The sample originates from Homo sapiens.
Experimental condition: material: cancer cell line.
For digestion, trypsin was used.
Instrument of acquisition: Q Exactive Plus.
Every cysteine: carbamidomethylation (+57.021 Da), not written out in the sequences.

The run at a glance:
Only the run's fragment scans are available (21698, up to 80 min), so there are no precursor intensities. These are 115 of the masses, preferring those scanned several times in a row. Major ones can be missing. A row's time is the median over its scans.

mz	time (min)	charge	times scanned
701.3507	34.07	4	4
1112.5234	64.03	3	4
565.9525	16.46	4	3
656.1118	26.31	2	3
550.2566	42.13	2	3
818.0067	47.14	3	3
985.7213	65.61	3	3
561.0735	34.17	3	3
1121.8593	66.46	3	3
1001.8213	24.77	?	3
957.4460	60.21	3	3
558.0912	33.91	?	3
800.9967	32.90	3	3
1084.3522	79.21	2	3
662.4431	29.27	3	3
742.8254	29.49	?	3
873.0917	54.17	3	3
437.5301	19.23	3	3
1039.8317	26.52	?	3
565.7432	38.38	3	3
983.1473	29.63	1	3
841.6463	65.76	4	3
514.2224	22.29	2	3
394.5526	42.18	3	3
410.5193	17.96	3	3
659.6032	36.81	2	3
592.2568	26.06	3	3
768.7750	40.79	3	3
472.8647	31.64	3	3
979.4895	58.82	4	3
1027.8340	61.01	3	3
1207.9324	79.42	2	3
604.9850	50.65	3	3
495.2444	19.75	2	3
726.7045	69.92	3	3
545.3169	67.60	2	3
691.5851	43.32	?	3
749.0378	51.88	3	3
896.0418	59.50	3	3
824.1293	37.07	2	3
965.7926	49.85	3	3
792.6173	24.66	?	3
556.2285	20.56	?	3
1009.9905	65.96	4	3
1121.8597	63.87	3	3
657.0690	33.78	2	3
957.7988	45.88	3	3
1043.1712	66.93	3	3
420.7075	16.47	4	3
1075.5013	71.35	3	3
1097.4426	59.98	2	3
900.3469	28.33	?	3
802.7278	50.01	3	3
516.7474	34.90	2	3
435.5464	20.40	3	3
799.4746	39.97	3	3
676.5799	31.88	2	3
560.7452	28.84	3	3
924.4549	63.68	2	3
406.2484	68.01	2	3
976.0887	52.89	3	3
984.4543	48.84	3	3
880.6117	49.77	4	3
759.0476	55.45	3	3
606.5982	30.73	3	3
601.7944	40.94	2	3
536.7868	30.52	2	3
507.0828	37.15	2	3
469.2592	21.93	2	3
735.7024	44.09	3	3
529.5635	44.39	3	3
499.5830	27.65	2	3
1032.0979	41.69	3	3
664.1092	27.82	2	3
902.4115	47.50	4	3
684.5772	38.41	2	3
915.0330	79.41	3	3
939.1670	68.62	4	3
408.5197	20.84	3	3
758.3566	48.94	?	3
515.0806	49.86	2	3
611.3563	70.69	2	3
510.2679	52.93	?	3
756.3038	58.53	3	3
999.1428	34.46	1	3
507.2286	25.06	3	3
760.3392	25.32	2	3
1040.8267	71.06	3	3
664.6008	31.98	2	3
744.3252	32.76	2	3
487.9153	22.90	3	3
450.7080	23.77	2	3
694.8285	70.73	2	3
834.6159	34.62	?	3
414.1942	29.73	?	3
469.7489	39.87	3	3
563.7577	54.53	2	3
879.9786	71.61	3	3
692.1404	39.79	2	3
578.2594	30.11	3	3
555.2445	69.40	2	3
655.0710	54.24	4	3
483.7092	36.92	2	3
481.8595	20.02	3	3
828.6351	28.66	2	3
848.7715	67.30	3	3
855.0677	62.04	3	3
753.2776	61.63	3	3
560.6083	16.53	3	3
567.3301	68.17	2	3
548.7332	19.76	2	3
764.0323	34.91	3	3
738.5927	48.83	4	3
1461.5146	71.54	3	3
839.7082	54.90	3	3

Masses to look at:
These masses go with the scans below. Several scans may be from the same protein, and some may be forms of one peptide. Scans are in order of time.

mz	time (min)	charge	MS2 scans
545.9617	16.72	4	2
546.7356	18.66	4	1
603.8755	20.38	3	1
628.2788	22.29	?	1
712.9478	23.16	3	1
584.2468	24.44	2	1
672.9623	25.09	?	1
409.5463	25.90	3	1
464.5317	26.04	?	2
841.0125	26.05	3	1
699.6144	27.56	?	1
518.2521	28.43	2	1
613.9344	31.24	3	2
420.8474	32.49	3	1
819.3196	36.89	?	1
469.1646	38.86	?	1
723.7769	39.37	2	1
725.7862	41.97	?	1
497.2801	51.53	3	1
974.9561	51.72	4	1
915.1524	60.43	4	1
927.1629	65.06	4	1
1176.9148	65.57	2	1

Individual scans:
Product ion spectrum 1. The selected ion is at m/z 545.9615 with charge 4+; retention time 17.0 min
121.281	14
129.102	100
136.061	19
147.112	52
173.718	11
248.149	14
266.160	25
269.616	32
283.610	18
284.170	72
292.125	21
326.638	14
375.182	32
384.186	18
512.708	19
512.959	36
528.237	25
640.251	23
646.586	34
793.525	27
Assignments:
147.112 y1
284.170 y2
528.237 y4
292.125 b5++
129.102 y1-H2O
266.160 y2-H2O
384.186 y6-H2O++
283.610 b5-NH3++
326.638 b6-H3PO4++
Leading candidate: KDDSHS[Phospho]AEDSEDEKEDHK
How sure: tentative
Also possible: KDDS[Phospho]HSAEDSEDEKEDHK (speculative); KDDSHSAEDS[Phospho]EDEKEDHK (speculative)

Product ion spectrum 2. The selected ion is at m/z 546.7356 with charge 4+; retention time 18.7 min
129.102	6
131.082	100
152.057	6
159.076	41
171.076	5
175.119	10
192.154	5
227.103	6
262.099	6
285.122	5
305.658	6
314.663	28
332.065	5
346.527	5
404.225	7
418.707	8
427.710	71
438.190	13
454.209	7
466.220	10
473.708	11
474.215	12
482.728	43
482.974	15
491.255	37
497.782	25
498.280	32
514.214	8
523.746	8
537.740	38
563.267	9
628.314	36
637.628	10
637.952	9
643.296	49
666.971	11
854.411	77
Assignments:
175.119 y1
404.225 y4
491.255 y5
628.314 y6
314.663 y6++
854.411 y8
427.710 y8++
563.267 y15+++
159.076 b2
305.658 y6-H2O++
418.707 y8-H2O++
482.728 y9-H2O++
131.082 a2
227.103 PE internal
Leading candidate: SAGGGS[Phospho]PHREDAQPEHSASAR
How sure: good

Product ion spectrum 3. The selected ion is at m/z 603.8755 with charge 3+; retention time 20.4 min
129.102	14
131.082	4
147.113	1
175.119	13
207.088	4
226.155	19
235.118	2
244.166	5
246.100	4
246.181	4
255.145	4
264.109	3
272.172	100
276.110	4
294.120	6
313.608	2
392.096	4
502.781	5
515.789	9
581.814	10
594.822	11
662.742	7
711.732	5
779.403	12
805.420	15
Assignments:
175.119 y1
272.172 y2
392.096 b3
313.608 b5++
255.145 y2-NH3
207.088 b2-H3PO4
294.120 b3-H3PO4
235.118 PH internal
Leading candidate: HS[Phospho]SPHQS[Phospho]EDEEDPR
How sure: tentative
Also possible: HSS[Phospho]PHQS[Phospho]EDEEDPR (tentative)

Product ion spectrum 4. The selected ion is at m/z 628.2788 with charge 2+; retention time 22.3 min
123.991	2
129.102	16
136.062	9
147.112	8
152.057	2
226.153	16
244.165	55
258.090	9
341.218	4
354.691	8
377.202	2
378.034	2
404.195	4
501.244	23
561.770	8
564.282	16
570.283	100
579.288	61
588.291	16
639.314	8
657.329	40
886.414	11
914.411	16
Assignments:
147.112 y1
244.165 y2
404.195 y3
501.244 y4
129.102 y1-H2O
226.153 y2-H2O
657.329 b7-H3PO4
914.411 b9-H3PO4
579.288 p-H3PO4++
258.090 PC internal
Leading candidate: RSLSGSS[Phospho]PCPK
How sure: tentative
Also possible: RSLS[Phospho]GSSPCPK (speculative); RSLSGS[Phospho]SPCPK (speculative); RS[Phospho]LSGSSPCPK (speculative)

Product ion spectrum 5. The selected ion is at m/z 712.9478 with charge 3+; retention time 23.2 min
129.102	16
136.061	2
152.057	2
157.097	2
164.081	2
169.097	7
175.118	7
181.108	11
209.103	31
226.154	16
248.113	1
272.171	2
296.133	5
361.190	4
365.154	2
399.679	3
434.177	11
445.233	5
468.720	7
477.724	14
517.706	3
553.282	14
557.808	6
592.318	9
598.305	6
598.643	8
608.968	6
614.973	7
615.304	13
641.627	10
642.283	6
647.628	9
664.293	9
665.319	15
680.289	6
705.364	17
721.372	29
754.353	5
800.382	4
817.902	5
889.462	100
Assignments:
175.118 y1
553.282 y5
721.372 y7
361.190 y7++
889.462 y9
445.233 y9++
557.808 y11++
754.353 y14++
209.103 b2
296.133 b3
592.318 y12-H3PO4++
705.364 y14-H3PO4++
365.154 b4-H3PO4
181.108 a2
680.289 p-H3PO4+++
169.097 PA internal
226.154 PK internal
Leading candidate: HASS[Phospho]S[Phospho]PES[Phospho]PKPAPAPGSHR
How sure: fair
Also possible: HAS[Phospho]SS[Phospho]PES[Phospho]PKPAPAPGSHR (speculative)

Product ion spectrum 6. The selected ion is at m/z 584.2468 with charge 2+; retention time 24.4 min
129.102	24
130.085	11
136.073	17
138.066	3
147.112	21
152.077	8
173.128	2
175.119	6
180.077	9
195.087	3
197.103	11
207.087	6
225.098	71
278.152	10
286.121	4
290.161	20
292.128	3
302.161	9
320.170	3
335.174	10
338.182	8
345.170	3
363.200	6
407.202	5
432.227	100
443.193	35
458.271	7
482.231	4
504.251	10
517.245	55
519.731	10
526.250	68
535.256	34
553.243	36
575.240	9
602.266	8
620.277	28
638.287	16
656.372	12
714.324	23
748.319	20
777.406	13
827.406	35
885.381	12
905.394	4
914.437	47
Assignments:
147.112 y1
278.152 y2
335.174 y3
432.227 y4
225.098 b2
338.182 b3
482.231 b5
129.102 y1-H2O
130.085 y1-NH3
207.087 b2-H2O
320.170 b3-H2O
407.202 b4-H2O
638.287 b7-H3PO4
197.103 a2
535.256 p-H3PO4++
575.240 p-H2O++
286.121 PGM internal
Leading candidate: HSLSGSS[Phospho]PGMK
How sure: tentative
Also possible: HSLS[Phospho]GSSPGMK (speculative); HSLSGS[Phospho]SPGMK (speculative)

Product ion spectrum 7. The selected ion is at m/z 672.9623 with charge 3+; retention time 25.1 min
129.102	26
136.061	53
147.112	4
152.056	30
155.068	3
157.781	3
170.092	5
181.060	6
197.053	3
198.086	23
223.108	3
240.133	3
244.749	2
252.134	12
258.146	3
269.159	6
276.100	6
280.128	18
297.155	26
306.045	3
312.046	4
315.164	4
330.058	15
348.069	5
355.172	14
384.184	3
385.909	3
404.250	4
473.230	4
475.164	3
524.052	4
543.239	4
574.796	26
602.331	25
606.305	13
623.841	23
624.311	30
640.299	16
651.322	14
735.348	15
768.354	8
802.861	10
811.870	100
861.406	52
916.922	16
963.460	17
Assignments:
147.112 y1
404.250 y3
606.305 y5
735.348 y6
963.460 y8
574.796 y10++
768.354 y13++
811.870 y14++
861.406 y15++
129.102 y1-H2O
258.146 y2-H2O
473.230 y8-H2O++
802.861 y14-H2O++
916.922 y16-NH3++
198.086 b2-H3PO4
297.155 b3-H3PO4
384.184 b4-H3PO4
543.239 b10-H3PO4++
640.299 p-H3PO4+++
315.164 QVS internal
475.164 SEEE internal
Leading candidate: S[Phospho]QVSEEEGKEVESDKEK
How sure: firm

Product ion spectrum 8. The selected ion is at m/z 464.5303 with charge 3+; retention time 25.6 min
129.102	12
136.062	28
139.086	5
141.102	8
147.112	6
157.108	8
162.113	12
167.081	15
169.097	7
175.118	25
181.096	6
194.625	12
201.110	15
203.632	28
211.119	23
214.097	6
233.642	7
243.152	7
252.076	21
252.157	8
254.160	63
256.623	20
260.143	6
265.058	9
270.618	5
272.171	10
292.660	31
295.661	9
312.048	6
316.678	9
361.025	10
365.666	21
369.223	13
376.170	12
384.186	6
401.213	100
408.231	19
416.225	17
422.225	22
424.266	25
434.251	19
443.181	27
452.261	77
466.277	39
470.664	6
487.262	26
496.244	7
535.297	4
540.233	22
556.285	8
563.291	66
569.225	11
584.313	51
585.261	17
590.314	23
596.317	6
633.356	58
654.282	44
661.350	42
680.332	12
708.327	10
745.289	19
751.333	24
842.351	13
Assignments:
175.118 y1
401.213 y3
201.110 y3++
470.664 y7++
254.160 b2
452.261 b4
157.108 y1-H2O
384.186 y3-NH3
585.261 y5-H3PO4
745.289 y6-H3PO4
842.351 y7-H3PO4
434.251 b4-H2O
424.266 a4
Leading candidate: RPPTPCS[Phospho]DPER
How sure: firm

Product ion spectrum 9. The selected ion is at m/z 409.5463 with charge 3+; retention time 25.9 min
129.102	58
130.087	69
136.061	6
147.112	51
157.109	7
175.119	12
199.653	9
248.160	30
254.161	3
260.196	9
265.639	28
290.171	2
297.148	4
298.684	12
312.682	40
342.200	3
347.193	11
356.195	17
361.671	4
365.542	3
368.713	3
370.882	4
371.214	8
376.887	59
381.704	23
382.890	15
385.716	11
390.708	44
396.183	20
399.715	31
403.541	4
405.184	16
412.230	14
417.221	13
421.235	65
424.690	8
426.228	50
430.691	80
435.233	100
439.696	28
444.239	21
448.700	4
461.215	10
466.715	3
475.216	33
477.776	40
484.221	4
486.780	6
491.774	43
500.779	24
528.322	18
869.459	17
Assignments:
147.112 y1
260.196 y2
157.109 b2++
297.148 b4++
361.671 b5++
405.184 b6++
448.700 b7++
484.221 b8++
129.102 y1-H2O
130.087 y1-NH3
486.780 y9-H3PO4++
248.160 b4-H3PO4++
312.682 b5-H3PO4++
356.195 b6-H3PO4++
396.183 b6-H2O++
399.715 b7-H3PO4++
439.696 b7-H2O++
869.459 b8-H3PO4
435.233 b8-H3PO4++
475.216 b8-H2O++
491.774 b9-H3PO4++
376.887 p-H3PO4+++
403.541 p-H2O+++
Leading candidate: RRLS[Phospho]ESSALK
How sure: firm

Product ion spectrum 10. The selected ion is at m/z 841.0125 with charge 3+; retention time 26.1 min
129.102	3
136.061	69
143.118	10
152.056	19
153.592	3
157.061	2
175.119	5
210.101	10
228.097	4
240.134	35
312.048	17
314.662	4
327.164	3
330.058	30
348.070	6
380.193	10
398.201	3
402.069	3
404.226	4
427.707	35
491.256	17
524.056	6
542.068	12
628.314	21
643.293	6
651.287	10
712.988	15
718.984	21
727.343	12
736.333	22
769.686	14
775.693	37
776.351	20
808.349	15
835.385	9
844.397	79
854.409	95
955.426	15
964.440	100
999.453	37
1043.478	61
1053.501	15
Relative to scan 2, this peptide measures about 337.10 Da heavier. Shared peaks include that scan's y1, y4, y5, y6, y6++, y8 and y8++.
Assignments:
175.119 y1
404.226 y4
491.256 y5
628.314 y6
314.662 y6++
854.409 y8
427.707 y8++
1053.501 y10
727.343 y13++
844.397 y15++
835.385 y15-H2O++
964.440 y19-H3PO4++
1043.478 y21-H3PO4++
240.134 b3-H3PO4
327.164 b4-H3PO4
398.201 b5-H3PO4
143.118 a2
808.349 p-H3PO4+++
Leading candidate: GLS[Phospho]SAGGGS[Phospho]PHREDAQPEHSASAR
How sure: fair
Also possible: GLSS[Phospho]AGGGS[Phospho]PHREDAQPEHSASAR (speculative)

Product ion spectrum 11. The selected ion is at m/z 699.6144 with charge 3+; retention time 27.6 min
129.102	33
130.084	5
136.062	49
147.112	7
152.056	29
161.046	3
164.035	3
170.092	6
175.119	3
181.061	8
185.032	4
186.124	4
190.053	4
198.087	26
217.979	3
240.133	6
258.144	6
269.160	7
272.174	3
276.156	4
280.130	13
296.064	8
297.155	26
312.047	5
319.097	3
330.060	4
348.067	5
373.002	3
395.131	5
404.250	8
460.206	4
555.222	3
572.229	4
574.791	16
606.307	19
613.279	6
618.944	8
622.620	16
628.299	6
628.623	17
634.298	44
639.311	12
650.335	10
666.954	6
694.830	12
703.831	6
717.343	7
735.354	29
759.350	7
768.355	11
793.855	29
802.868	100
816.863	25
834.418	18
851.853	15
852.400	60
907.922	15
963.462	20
Against scan 7, the neutral mass is about 79.96 Da heavier. Recurring here: that scan's y1, y3, y5, y6, y8, y10++ and y13++. Shifted by that mass, divided by the ion's charge: scan 7's y14++ to 851.853.
Assignments:
147.112 y1
276.156 y2
404.250 y3
606.307 y5
735.354 y6
834.418 y7
963.462 y8
574.791 y10++
639.311 y11++
703.831 y12++
768.355 y13++
851.853 y14++
296.064 b2
395.131 b3
129.102 y1-H2O
130.084 y1-NH3
258.144 y2-H2O
717.343 y6-H2O
694.830 y12-H2O++
759.350 y13-H2O++
802.868 y14-H3PO4++
852.400 y15-H3PO4++
198.087 b2-H3PO4
297.155 b3-H3PO4
666.954 p-H3PO4+++
186.124 GK internal
460.206 ESDK internal
Leading candidate: S[Phospho]QVS[Phospho]EEEGKEVESDKEK
How sure: firm

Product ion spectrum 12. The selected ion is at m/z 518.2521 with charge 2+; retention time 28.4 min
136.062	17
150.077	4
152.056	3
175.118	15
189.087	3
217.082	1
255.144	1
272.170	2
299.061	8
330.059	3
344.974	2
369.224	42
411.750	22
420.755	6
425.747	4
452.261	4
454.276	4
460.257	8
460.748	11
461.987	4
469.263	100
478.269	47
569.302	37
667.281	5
Assignments:
175.118 y1
272.170 y2
369.224 y3
217.082 b2
667.281 b5
255.144 y2-NH3
452.261 y4-H3PO4
411.750 y7-H3PO4++
569.302 b5-H3PO4
189.087 a2
469.263 p-H3PO4++
Leading candidate: DTLRT[Phospho]PPR
How sure: firm

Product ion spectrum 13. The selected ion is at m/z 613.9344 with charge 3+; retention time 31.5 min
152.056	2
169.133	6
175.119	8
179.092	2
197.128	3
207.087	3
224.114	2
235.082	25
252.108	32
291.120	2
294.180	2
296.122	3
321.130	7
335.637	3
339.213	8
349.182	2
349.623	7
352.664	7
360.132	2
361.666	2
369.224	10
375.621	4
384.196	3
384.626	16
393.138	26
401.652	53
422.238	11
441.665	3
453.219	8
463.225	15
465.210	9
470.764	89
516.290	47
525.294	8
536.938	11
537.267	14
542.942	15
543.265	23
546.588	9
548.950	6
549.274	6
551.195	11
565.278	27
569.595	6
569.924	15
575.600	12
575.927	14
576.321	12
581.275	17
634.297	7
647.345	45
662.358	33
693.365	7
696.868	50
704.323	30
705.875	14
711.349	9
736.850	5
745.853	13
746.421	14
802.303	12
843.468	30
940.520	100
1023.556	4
Assignments:
175.119 y1
349.182 y3
463.225 y4
647.345 y6
746.421 y7
843.468 y8
422.238 y8++
940.520 y9
470.764 y9++
711.349 y13++
252.108 b2
360.132 b6++
1023.556 y10-H3PO4
662.358 y13-H3PO4++
745.853 y14-H3PO4++
235.082 b2-NH3
321.130 b3-H3PO4
802.303 b7-H3PO4
401.652 b7-H3PO4++
224.114 a2
581.275 p-H3PO4+++
169.133 PV-CO internal
197.128 PV internal
294.180 PPV internal
Leading candidate: NHS[Phospho]GSRT[Phospho]PPVALNSSR
How sure: fair
Also possible: NHS[Phospho]GS[Phospho]RTPPVALNSSR (speculative)

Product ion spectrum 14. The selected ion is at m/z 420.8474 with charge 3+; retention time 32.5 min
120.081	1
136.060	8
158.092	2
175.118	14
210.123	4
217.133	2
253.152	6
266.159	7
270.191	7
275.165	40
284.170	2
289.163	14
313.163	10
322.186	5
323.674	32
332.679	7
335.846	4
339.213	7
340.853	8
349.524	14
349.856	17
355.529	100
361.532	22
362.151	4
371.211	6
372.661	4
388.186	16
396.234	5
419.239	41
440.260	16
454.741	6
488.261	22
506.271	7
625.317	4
Assignments:
175.118 y1
322.186 y2
419.239 y3
210.123 y3++
362.151 y5++
270.191 b2
158.092 y1-NH3
488.261 y4-H3PO4
625.317 y5-H3PO4
313.163 y5-H3PO4++
339.213 b3-H3PO4
440.260 b4-H3PO4
289.163 b5-H3PO4++
372.661 b6-H3PO4++
388.186 p-H3PO4+++
120.081 immonium F
Leading candidate: RLS[Phospho]THS[Phospho]PFR
How sure: good
Also possible: RLST[Phospho]HS[Phospho]PFR (speculative)

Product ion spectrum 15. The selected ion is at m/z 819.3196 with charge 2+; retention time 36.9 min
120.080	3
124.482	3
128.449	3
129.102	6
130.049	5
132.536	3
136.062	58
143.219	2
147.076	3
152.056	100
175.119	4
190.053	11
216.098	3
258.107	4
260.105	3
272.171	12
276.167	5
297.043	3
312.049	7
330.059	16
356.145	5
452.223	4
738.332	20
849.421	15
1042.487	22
Assignments:
175.119 y1
452.223 y3
849.421 y7
190.053 b1
356.145 b3-CH4SO
Leading candidate: [Acetyl]-M[Oxidation]ETMAS[Phospho]PGKDNYR
How sure: good

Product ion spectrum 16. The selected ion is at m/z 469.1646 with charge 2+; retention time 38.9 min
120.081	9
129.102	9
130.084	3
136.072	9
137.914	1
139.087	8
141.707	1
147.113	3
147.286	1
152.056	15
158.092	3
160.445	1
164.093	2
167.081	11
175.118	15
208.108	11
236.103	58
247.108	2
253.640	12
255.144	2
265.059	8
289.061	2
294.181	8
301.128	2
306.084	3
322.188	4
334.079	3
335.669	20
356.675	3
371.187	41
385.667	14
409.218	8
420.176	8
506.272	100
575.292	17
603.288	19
Assignments:
175.118 y1
322.188 y2
409.218 y3
506.272 y4
253.640 y4++
385.667 y6++
265.059 b2
158.092 y1-NH3
575.292 y5-H3PO4
167.081 b2-H3PO4
334.079 b3-H3PO4
420.176 p-H3PO4++
120.081 immonium F
Leading candidate: S[Phospho]PS[Phospho]PSFR
How sure: firm

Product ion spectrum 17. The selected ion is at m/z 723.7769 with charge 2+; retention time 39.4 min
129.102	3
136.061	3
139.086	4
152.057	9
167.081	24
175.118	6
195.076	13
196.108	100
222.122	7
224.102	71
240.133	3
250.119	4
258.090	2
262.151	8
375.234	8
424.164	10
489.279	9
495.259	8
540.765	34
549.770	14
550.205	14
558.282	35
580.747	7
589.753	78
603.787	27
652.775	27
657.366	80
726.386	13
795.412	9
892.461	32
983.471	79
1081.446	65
Assignments:
175.118 y1
262.151 y2
375.234 y3
489.279 y4
657.366 y6
1081.446 y9
589.753 y10++
726.386 y7-H3PO4
983.471 y9-H3PO4
540.765 y10-H3PO4++
580.747 y10-H2O++
258.090 PC internal
Leading candidate: TS[Phospho]PPCS[Phospho]PANLSR
How sure: fair
Also possible: T[Phospho]SPPCS[Phospho]PANLSR (speculative)

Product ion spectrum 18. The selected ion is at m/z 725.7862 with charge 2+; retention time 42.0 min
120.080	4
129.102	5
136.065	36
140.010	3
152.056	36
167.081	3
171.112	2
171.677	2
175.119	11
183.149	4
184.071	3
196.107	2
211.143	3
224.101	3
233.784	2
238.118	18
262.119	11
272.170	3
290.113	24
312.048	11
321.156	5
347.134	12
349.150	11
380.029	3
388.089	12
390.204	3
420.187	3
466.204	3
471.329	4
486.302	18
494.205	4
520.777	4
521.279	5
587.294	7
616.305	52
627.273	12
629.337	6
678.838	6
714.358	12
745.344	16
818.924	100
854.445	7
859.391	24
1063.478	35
Assignments:
175.119 y1
390.204 y3
616.305 y5
745.344 y6
859.391 y7
1063.478 y9
388.089 b3
290.113 b3-H3PO4
347.134 b4-H3PO4
494.205 b5-H3PO4
140.010 a1
120.080 immonium F
Leading candidate: S[Phospho]GYGFNEPEQSR
How sure: firm

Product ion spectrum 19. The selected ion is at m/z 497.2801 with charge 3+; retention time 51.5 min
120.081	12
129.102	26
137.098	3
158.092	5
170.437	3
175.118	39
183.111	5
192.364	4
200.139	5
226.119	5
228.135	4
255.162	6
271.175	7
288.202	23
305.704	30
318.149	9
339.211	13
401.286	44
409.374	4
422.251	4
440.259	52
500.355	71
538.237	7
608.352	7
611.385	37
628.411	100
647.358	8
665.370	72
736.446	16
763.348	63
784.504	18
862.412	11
Assignments:
175.118 y1
288.202 y2
401.286 y3
500.355 y4
628.411 y5
784.504 y7
538.237 b4
318.149 b5++
763.348 b7
862.412 b8
158.092 y1-NH3
271.175 y2-NH3
611.385 y5-NH3
339.211 b3-H3PO4
440.259 b4-H3PO4
608.352 b6-H3PO4
665.370 b7-H3PO4
200.139 VQ-CO internal
226.119 PAG internal
228.135 VQ internal
Leading candidate: RLS[Phospho]TPAGVQVILR
How sure: tentative
Also possible: RLST[Phospho]PAGVQVILR (tentative)

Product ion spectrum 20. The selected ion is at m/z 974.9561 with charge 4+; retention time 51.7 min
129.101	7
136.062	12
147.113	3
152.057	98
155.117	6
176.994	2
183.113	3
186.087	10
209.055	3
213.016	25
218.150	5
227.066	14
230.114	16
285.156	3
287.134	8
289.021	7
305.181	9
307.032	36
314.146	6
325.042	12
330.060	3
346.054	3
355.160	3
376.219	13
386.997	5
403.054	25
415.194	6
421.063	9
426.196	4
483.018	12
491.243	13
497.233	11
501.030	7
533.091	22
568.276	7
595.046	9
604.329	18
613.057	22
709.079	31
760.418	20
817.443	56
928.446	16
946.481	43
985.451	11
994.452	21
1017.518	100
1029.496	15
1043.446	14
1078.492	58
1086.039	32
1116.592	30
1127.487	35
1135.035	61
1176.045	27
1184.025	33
Assignments:
147.113 y1
218.150 y2
305.181 y3
376.219 y4
491.243 y5
604.329 y6
760.418 y8
817.443 y9
946.481 y10
1017.518 y11
1116.592 y12
1043.446 b20++
1127.487 b22++
1184.025 b23++
129.101 y1-H2O
183.113 b2-H3PO4
355.160 b4-H3PO4
426.196 b5-H3PO4
497.233 b6-H3PO4
568.276 b7-H3PO4
994.452 b20-H3PO4++
1078.492 b22-H3PO4++
1135.035 b23-H3PO4++
186.087 QG internal
230.114 TQ internal
285.156 GQV internal
287.134 TQG internal
314.146 QGQ internal
415.194 TQGQ internal
Leading candidate: S[Phospho]LDGAAAVDSADRS[Phospho]PRPTSAPAITQGQVAEGGVLDASAK
How sure: tentative
Also possible: S[Phospho]LDGAAAVDS[Phospho]ADRSPRPTSAPAITQGQVAEGGVLDASAK (speculative); SLDGAAAVDS[Phospho]ADRS[Phospho]PRPTSAPAITQGQVAEGGVLDASAK (speculative); S[Phospho]LDGAAAVDSADRSPRPT[Phospho]SAPAITQGQVAEGGVLDASAK (speculative)

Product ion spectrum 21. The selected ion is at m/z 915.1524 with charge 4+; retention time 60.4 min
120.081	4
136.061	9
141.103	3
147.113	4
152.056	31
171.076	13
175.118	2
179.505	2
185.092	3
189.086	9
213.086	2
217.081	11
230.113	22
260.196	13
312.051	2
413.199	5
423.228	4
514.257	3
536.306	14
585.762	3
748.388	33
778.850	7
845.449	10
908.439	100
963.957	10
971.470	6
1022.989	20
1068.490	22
Assignments:
147.113 y1
260.196 y2
536.306 y4
748.388 y6
908.439 y15++
1022.989 y17++
217.081 b2
963.957 y16-NH3++
189.086 a2
185.092 PS internal
213.086 DP internal
230.113 TQ internal
413.199 DPSL internal
514.257 LRED internal
120.081 immonium F
Leading candidate: TDPSLDLHS[Phospho]LSS[Phospho]AETQPAQEELREDPDFEIK
How sure: speculative
Also possible: TDPSLDLHS[Phospho]LS[Phospho]SAETQPAQEELREDPDFEIK (speculative); TDPSLDLHSLS[Phospho]S[Phospho]AETQPAQEELREDPDFEIK (speculative); TDPS[Phospho]LDLHSLSS[Phospho]AETQPAQEELREDPDFEIK (speculative)

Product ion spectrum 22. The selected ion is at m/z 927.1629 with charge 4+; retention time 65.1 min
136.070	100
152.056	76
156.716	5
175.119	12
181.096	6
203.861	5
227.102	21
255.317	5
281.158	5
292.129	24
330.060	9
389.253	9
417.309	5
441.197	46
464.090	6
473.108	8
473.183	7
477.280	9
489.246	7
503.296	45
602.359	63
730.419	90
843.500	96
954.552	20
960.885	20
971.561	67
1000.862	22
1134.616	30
Assignments:
175.119 y1
389.253 y3
503.296 y4
602.359 y5
730.419 y6
843.500 y7
971.561 y8
1134.616 y9
954.552 y8-NH3
477.280 y8-H2O++
960.885 b18-H3PO4++
1000.862 b18-H2O++
227.102 PE internal
292.129 YQ internal
441.197 PEVD internal
Leading candidate: RKGSDDDGGDS[Phospho]PVQDIDT[Phospho]PEVDLYQLQVNTLR
How sure: tentative
Also possible: RKGS[Phospho]DDDGGDS[Phospho]PVQDIDTPEVDLYQLQVNTLR (speculative); RKGS[Phospho]DDDGGDSPVQDIDT[Phospho]PEVDLYQLQVNTLR (speculative)

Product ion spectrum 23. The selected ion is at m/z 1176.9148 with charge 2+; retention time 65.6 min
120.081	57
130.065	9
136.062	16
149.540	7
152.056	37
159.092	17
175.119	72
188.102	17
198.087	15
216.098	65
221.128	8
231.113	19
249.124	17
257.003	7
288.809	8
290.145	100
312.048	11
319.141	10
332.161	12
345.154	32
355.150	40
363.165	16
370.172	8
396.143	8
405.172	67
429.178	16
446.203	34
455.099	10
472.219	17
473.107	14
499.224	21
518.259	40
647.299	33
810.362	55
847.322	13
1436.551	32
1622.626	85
Assignments:
175.119 y1
290.145 y2
405.172 y3
518.259 y4
647.299 y5
810.362 y6
216.098 b2
363.165 b3
198.087 b2-H2O
345.154 b3-H2O
446.203 b4-H2O
188.102 a2
221.128 TF-CO internal
231.113 TF-H2O internal
249.124 TF internal
120.081 immonium F
159.092 immonium W
Leading candidate: NTFTAWS[Phospho]DEES[Phospho]DYEIDDR
How sure: fair
Also possible: NTFT[Phospho]AWSDEES[Phospho]DYEIDDR (speculative)

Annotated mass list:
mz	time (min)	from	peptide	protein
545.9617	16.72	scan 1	KDDSHS[Phospho]AEDSEDEKEDHK (site uncertain)	NUCKS1
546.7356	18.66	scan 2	SAGGGS[Phospho]PHREDAQPEHSASAR	BRF1
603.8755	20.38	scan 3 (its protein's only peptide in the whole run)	HS[Phospho]SPHQS[Phospho]EDEEDPR (site uncertain)	GYS1 (rests on one peptide)
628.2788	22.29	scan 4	RSLSGSS[Phospho]PCPK (site uncertain)	SRRM2
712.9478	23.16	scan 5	HASS[Phospho]S[Phospho]PES[Phospho]PKPAPAPGSHR (site uncertain)	SRRM2
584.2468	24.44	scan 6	HSLSGSS[Phospho]PGMK (site uncertain)	SRRM2
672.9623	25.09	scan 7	S[Phospho]QVSEEEGKEVESDKEK	EPB41
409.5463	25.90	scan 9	RRLS[Phospho]ESSALK	WRNIP1
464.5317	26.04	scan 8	RPPTPCS[Phospho]DPER	HIRIP3
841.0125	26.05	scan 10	GLS[Phospho]SAGGGS[Phospho]PHREDAQPEHSASAR (site uncertain)	BRF1
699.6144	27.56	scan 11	S[Phospho]QVS[Phospho]EEEGKEVESDKEK	EPB41
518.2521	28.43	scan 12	DTLRT[Phospho]PPR	SRRM2
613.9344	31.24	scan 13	NHS[Phospho]GSRT[Phospho]PPVALNSSR (site uncertain)	SRRM2
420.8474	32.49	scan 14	RLS[Phospho]THS[Phospho]PFR (site uncertain)	EPB41
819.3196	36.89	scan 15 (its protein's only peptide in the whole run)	[Acetyl]-M[Oxidation]ETMAS[Phospho]PGKDNYR	KPNA6 (rests on one peptide)
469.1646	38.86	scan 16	S[Phospho]PS[Phospho]PSFR	PCYT1A
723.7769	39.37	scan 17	TS[Phospho]PPCS[Phospho]PANLSR (site uncertain)	PCYT1A
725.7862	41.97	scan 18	S[Phospho]GYGFNEPEQSR	ZNF326
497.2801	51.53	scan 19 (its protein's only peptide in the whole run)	RLS[Phospho]TPAGVQVILR (site uncertain)	MRPL34 (rests on one peptide)
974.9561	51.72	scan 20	S[Phospho]LDGAAAVDSADRS[Phospho]PRPTSAPAITQGQVAEGGVLDASAK (uncertain)	EPB41, if the peptide is right
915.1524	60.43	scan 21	TDPSLDLHS[Phospho]LSS[Phospho]AETQPAQEELREDPDFEIK (only a guess)	EPB41, if the peptide is right
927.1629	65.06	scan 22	RKGSDDDGGDS[Phospho]PVQDIDT[Phospho]PEVDLYQLQVNTLR (site uncertain)	SAP30
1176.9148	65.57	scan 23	NTFTAWS[Phospho]DEES[Phospho]DYEIDDR (site uncertain)	LARP1

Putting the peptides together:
- Scans 2 and 10: 2 peptides of Transcription factor IIIB 90 kDa subunit (BRF1, Q92994). These scans cover residues 545-568 of its 677 residues.
- Scans 4, 5, 6, 12 and 13: 5 peptides of Serine/arginine repetitive matrix protein 2 (SRRM2, Q9UQ35). These scans cover residues 433-451, 777-787, 1204-1211, 1457-1467 and 2098-2113 of its 2752 residues.
- Scans 7, 11 and 14: 2 peptides of Protein 4.1 (EPB41, P11171). These scans cover residues 92-108 and 707-715 of its 864 residues. Scans 20 and 21 may belong here too.
- Scans 16 and 17: 2 peptides of Choline-phosphate cytidylyltransferase A (PCYT1A, P49585). These scans cover residues 329-335 and 342-353 of its 367 residues.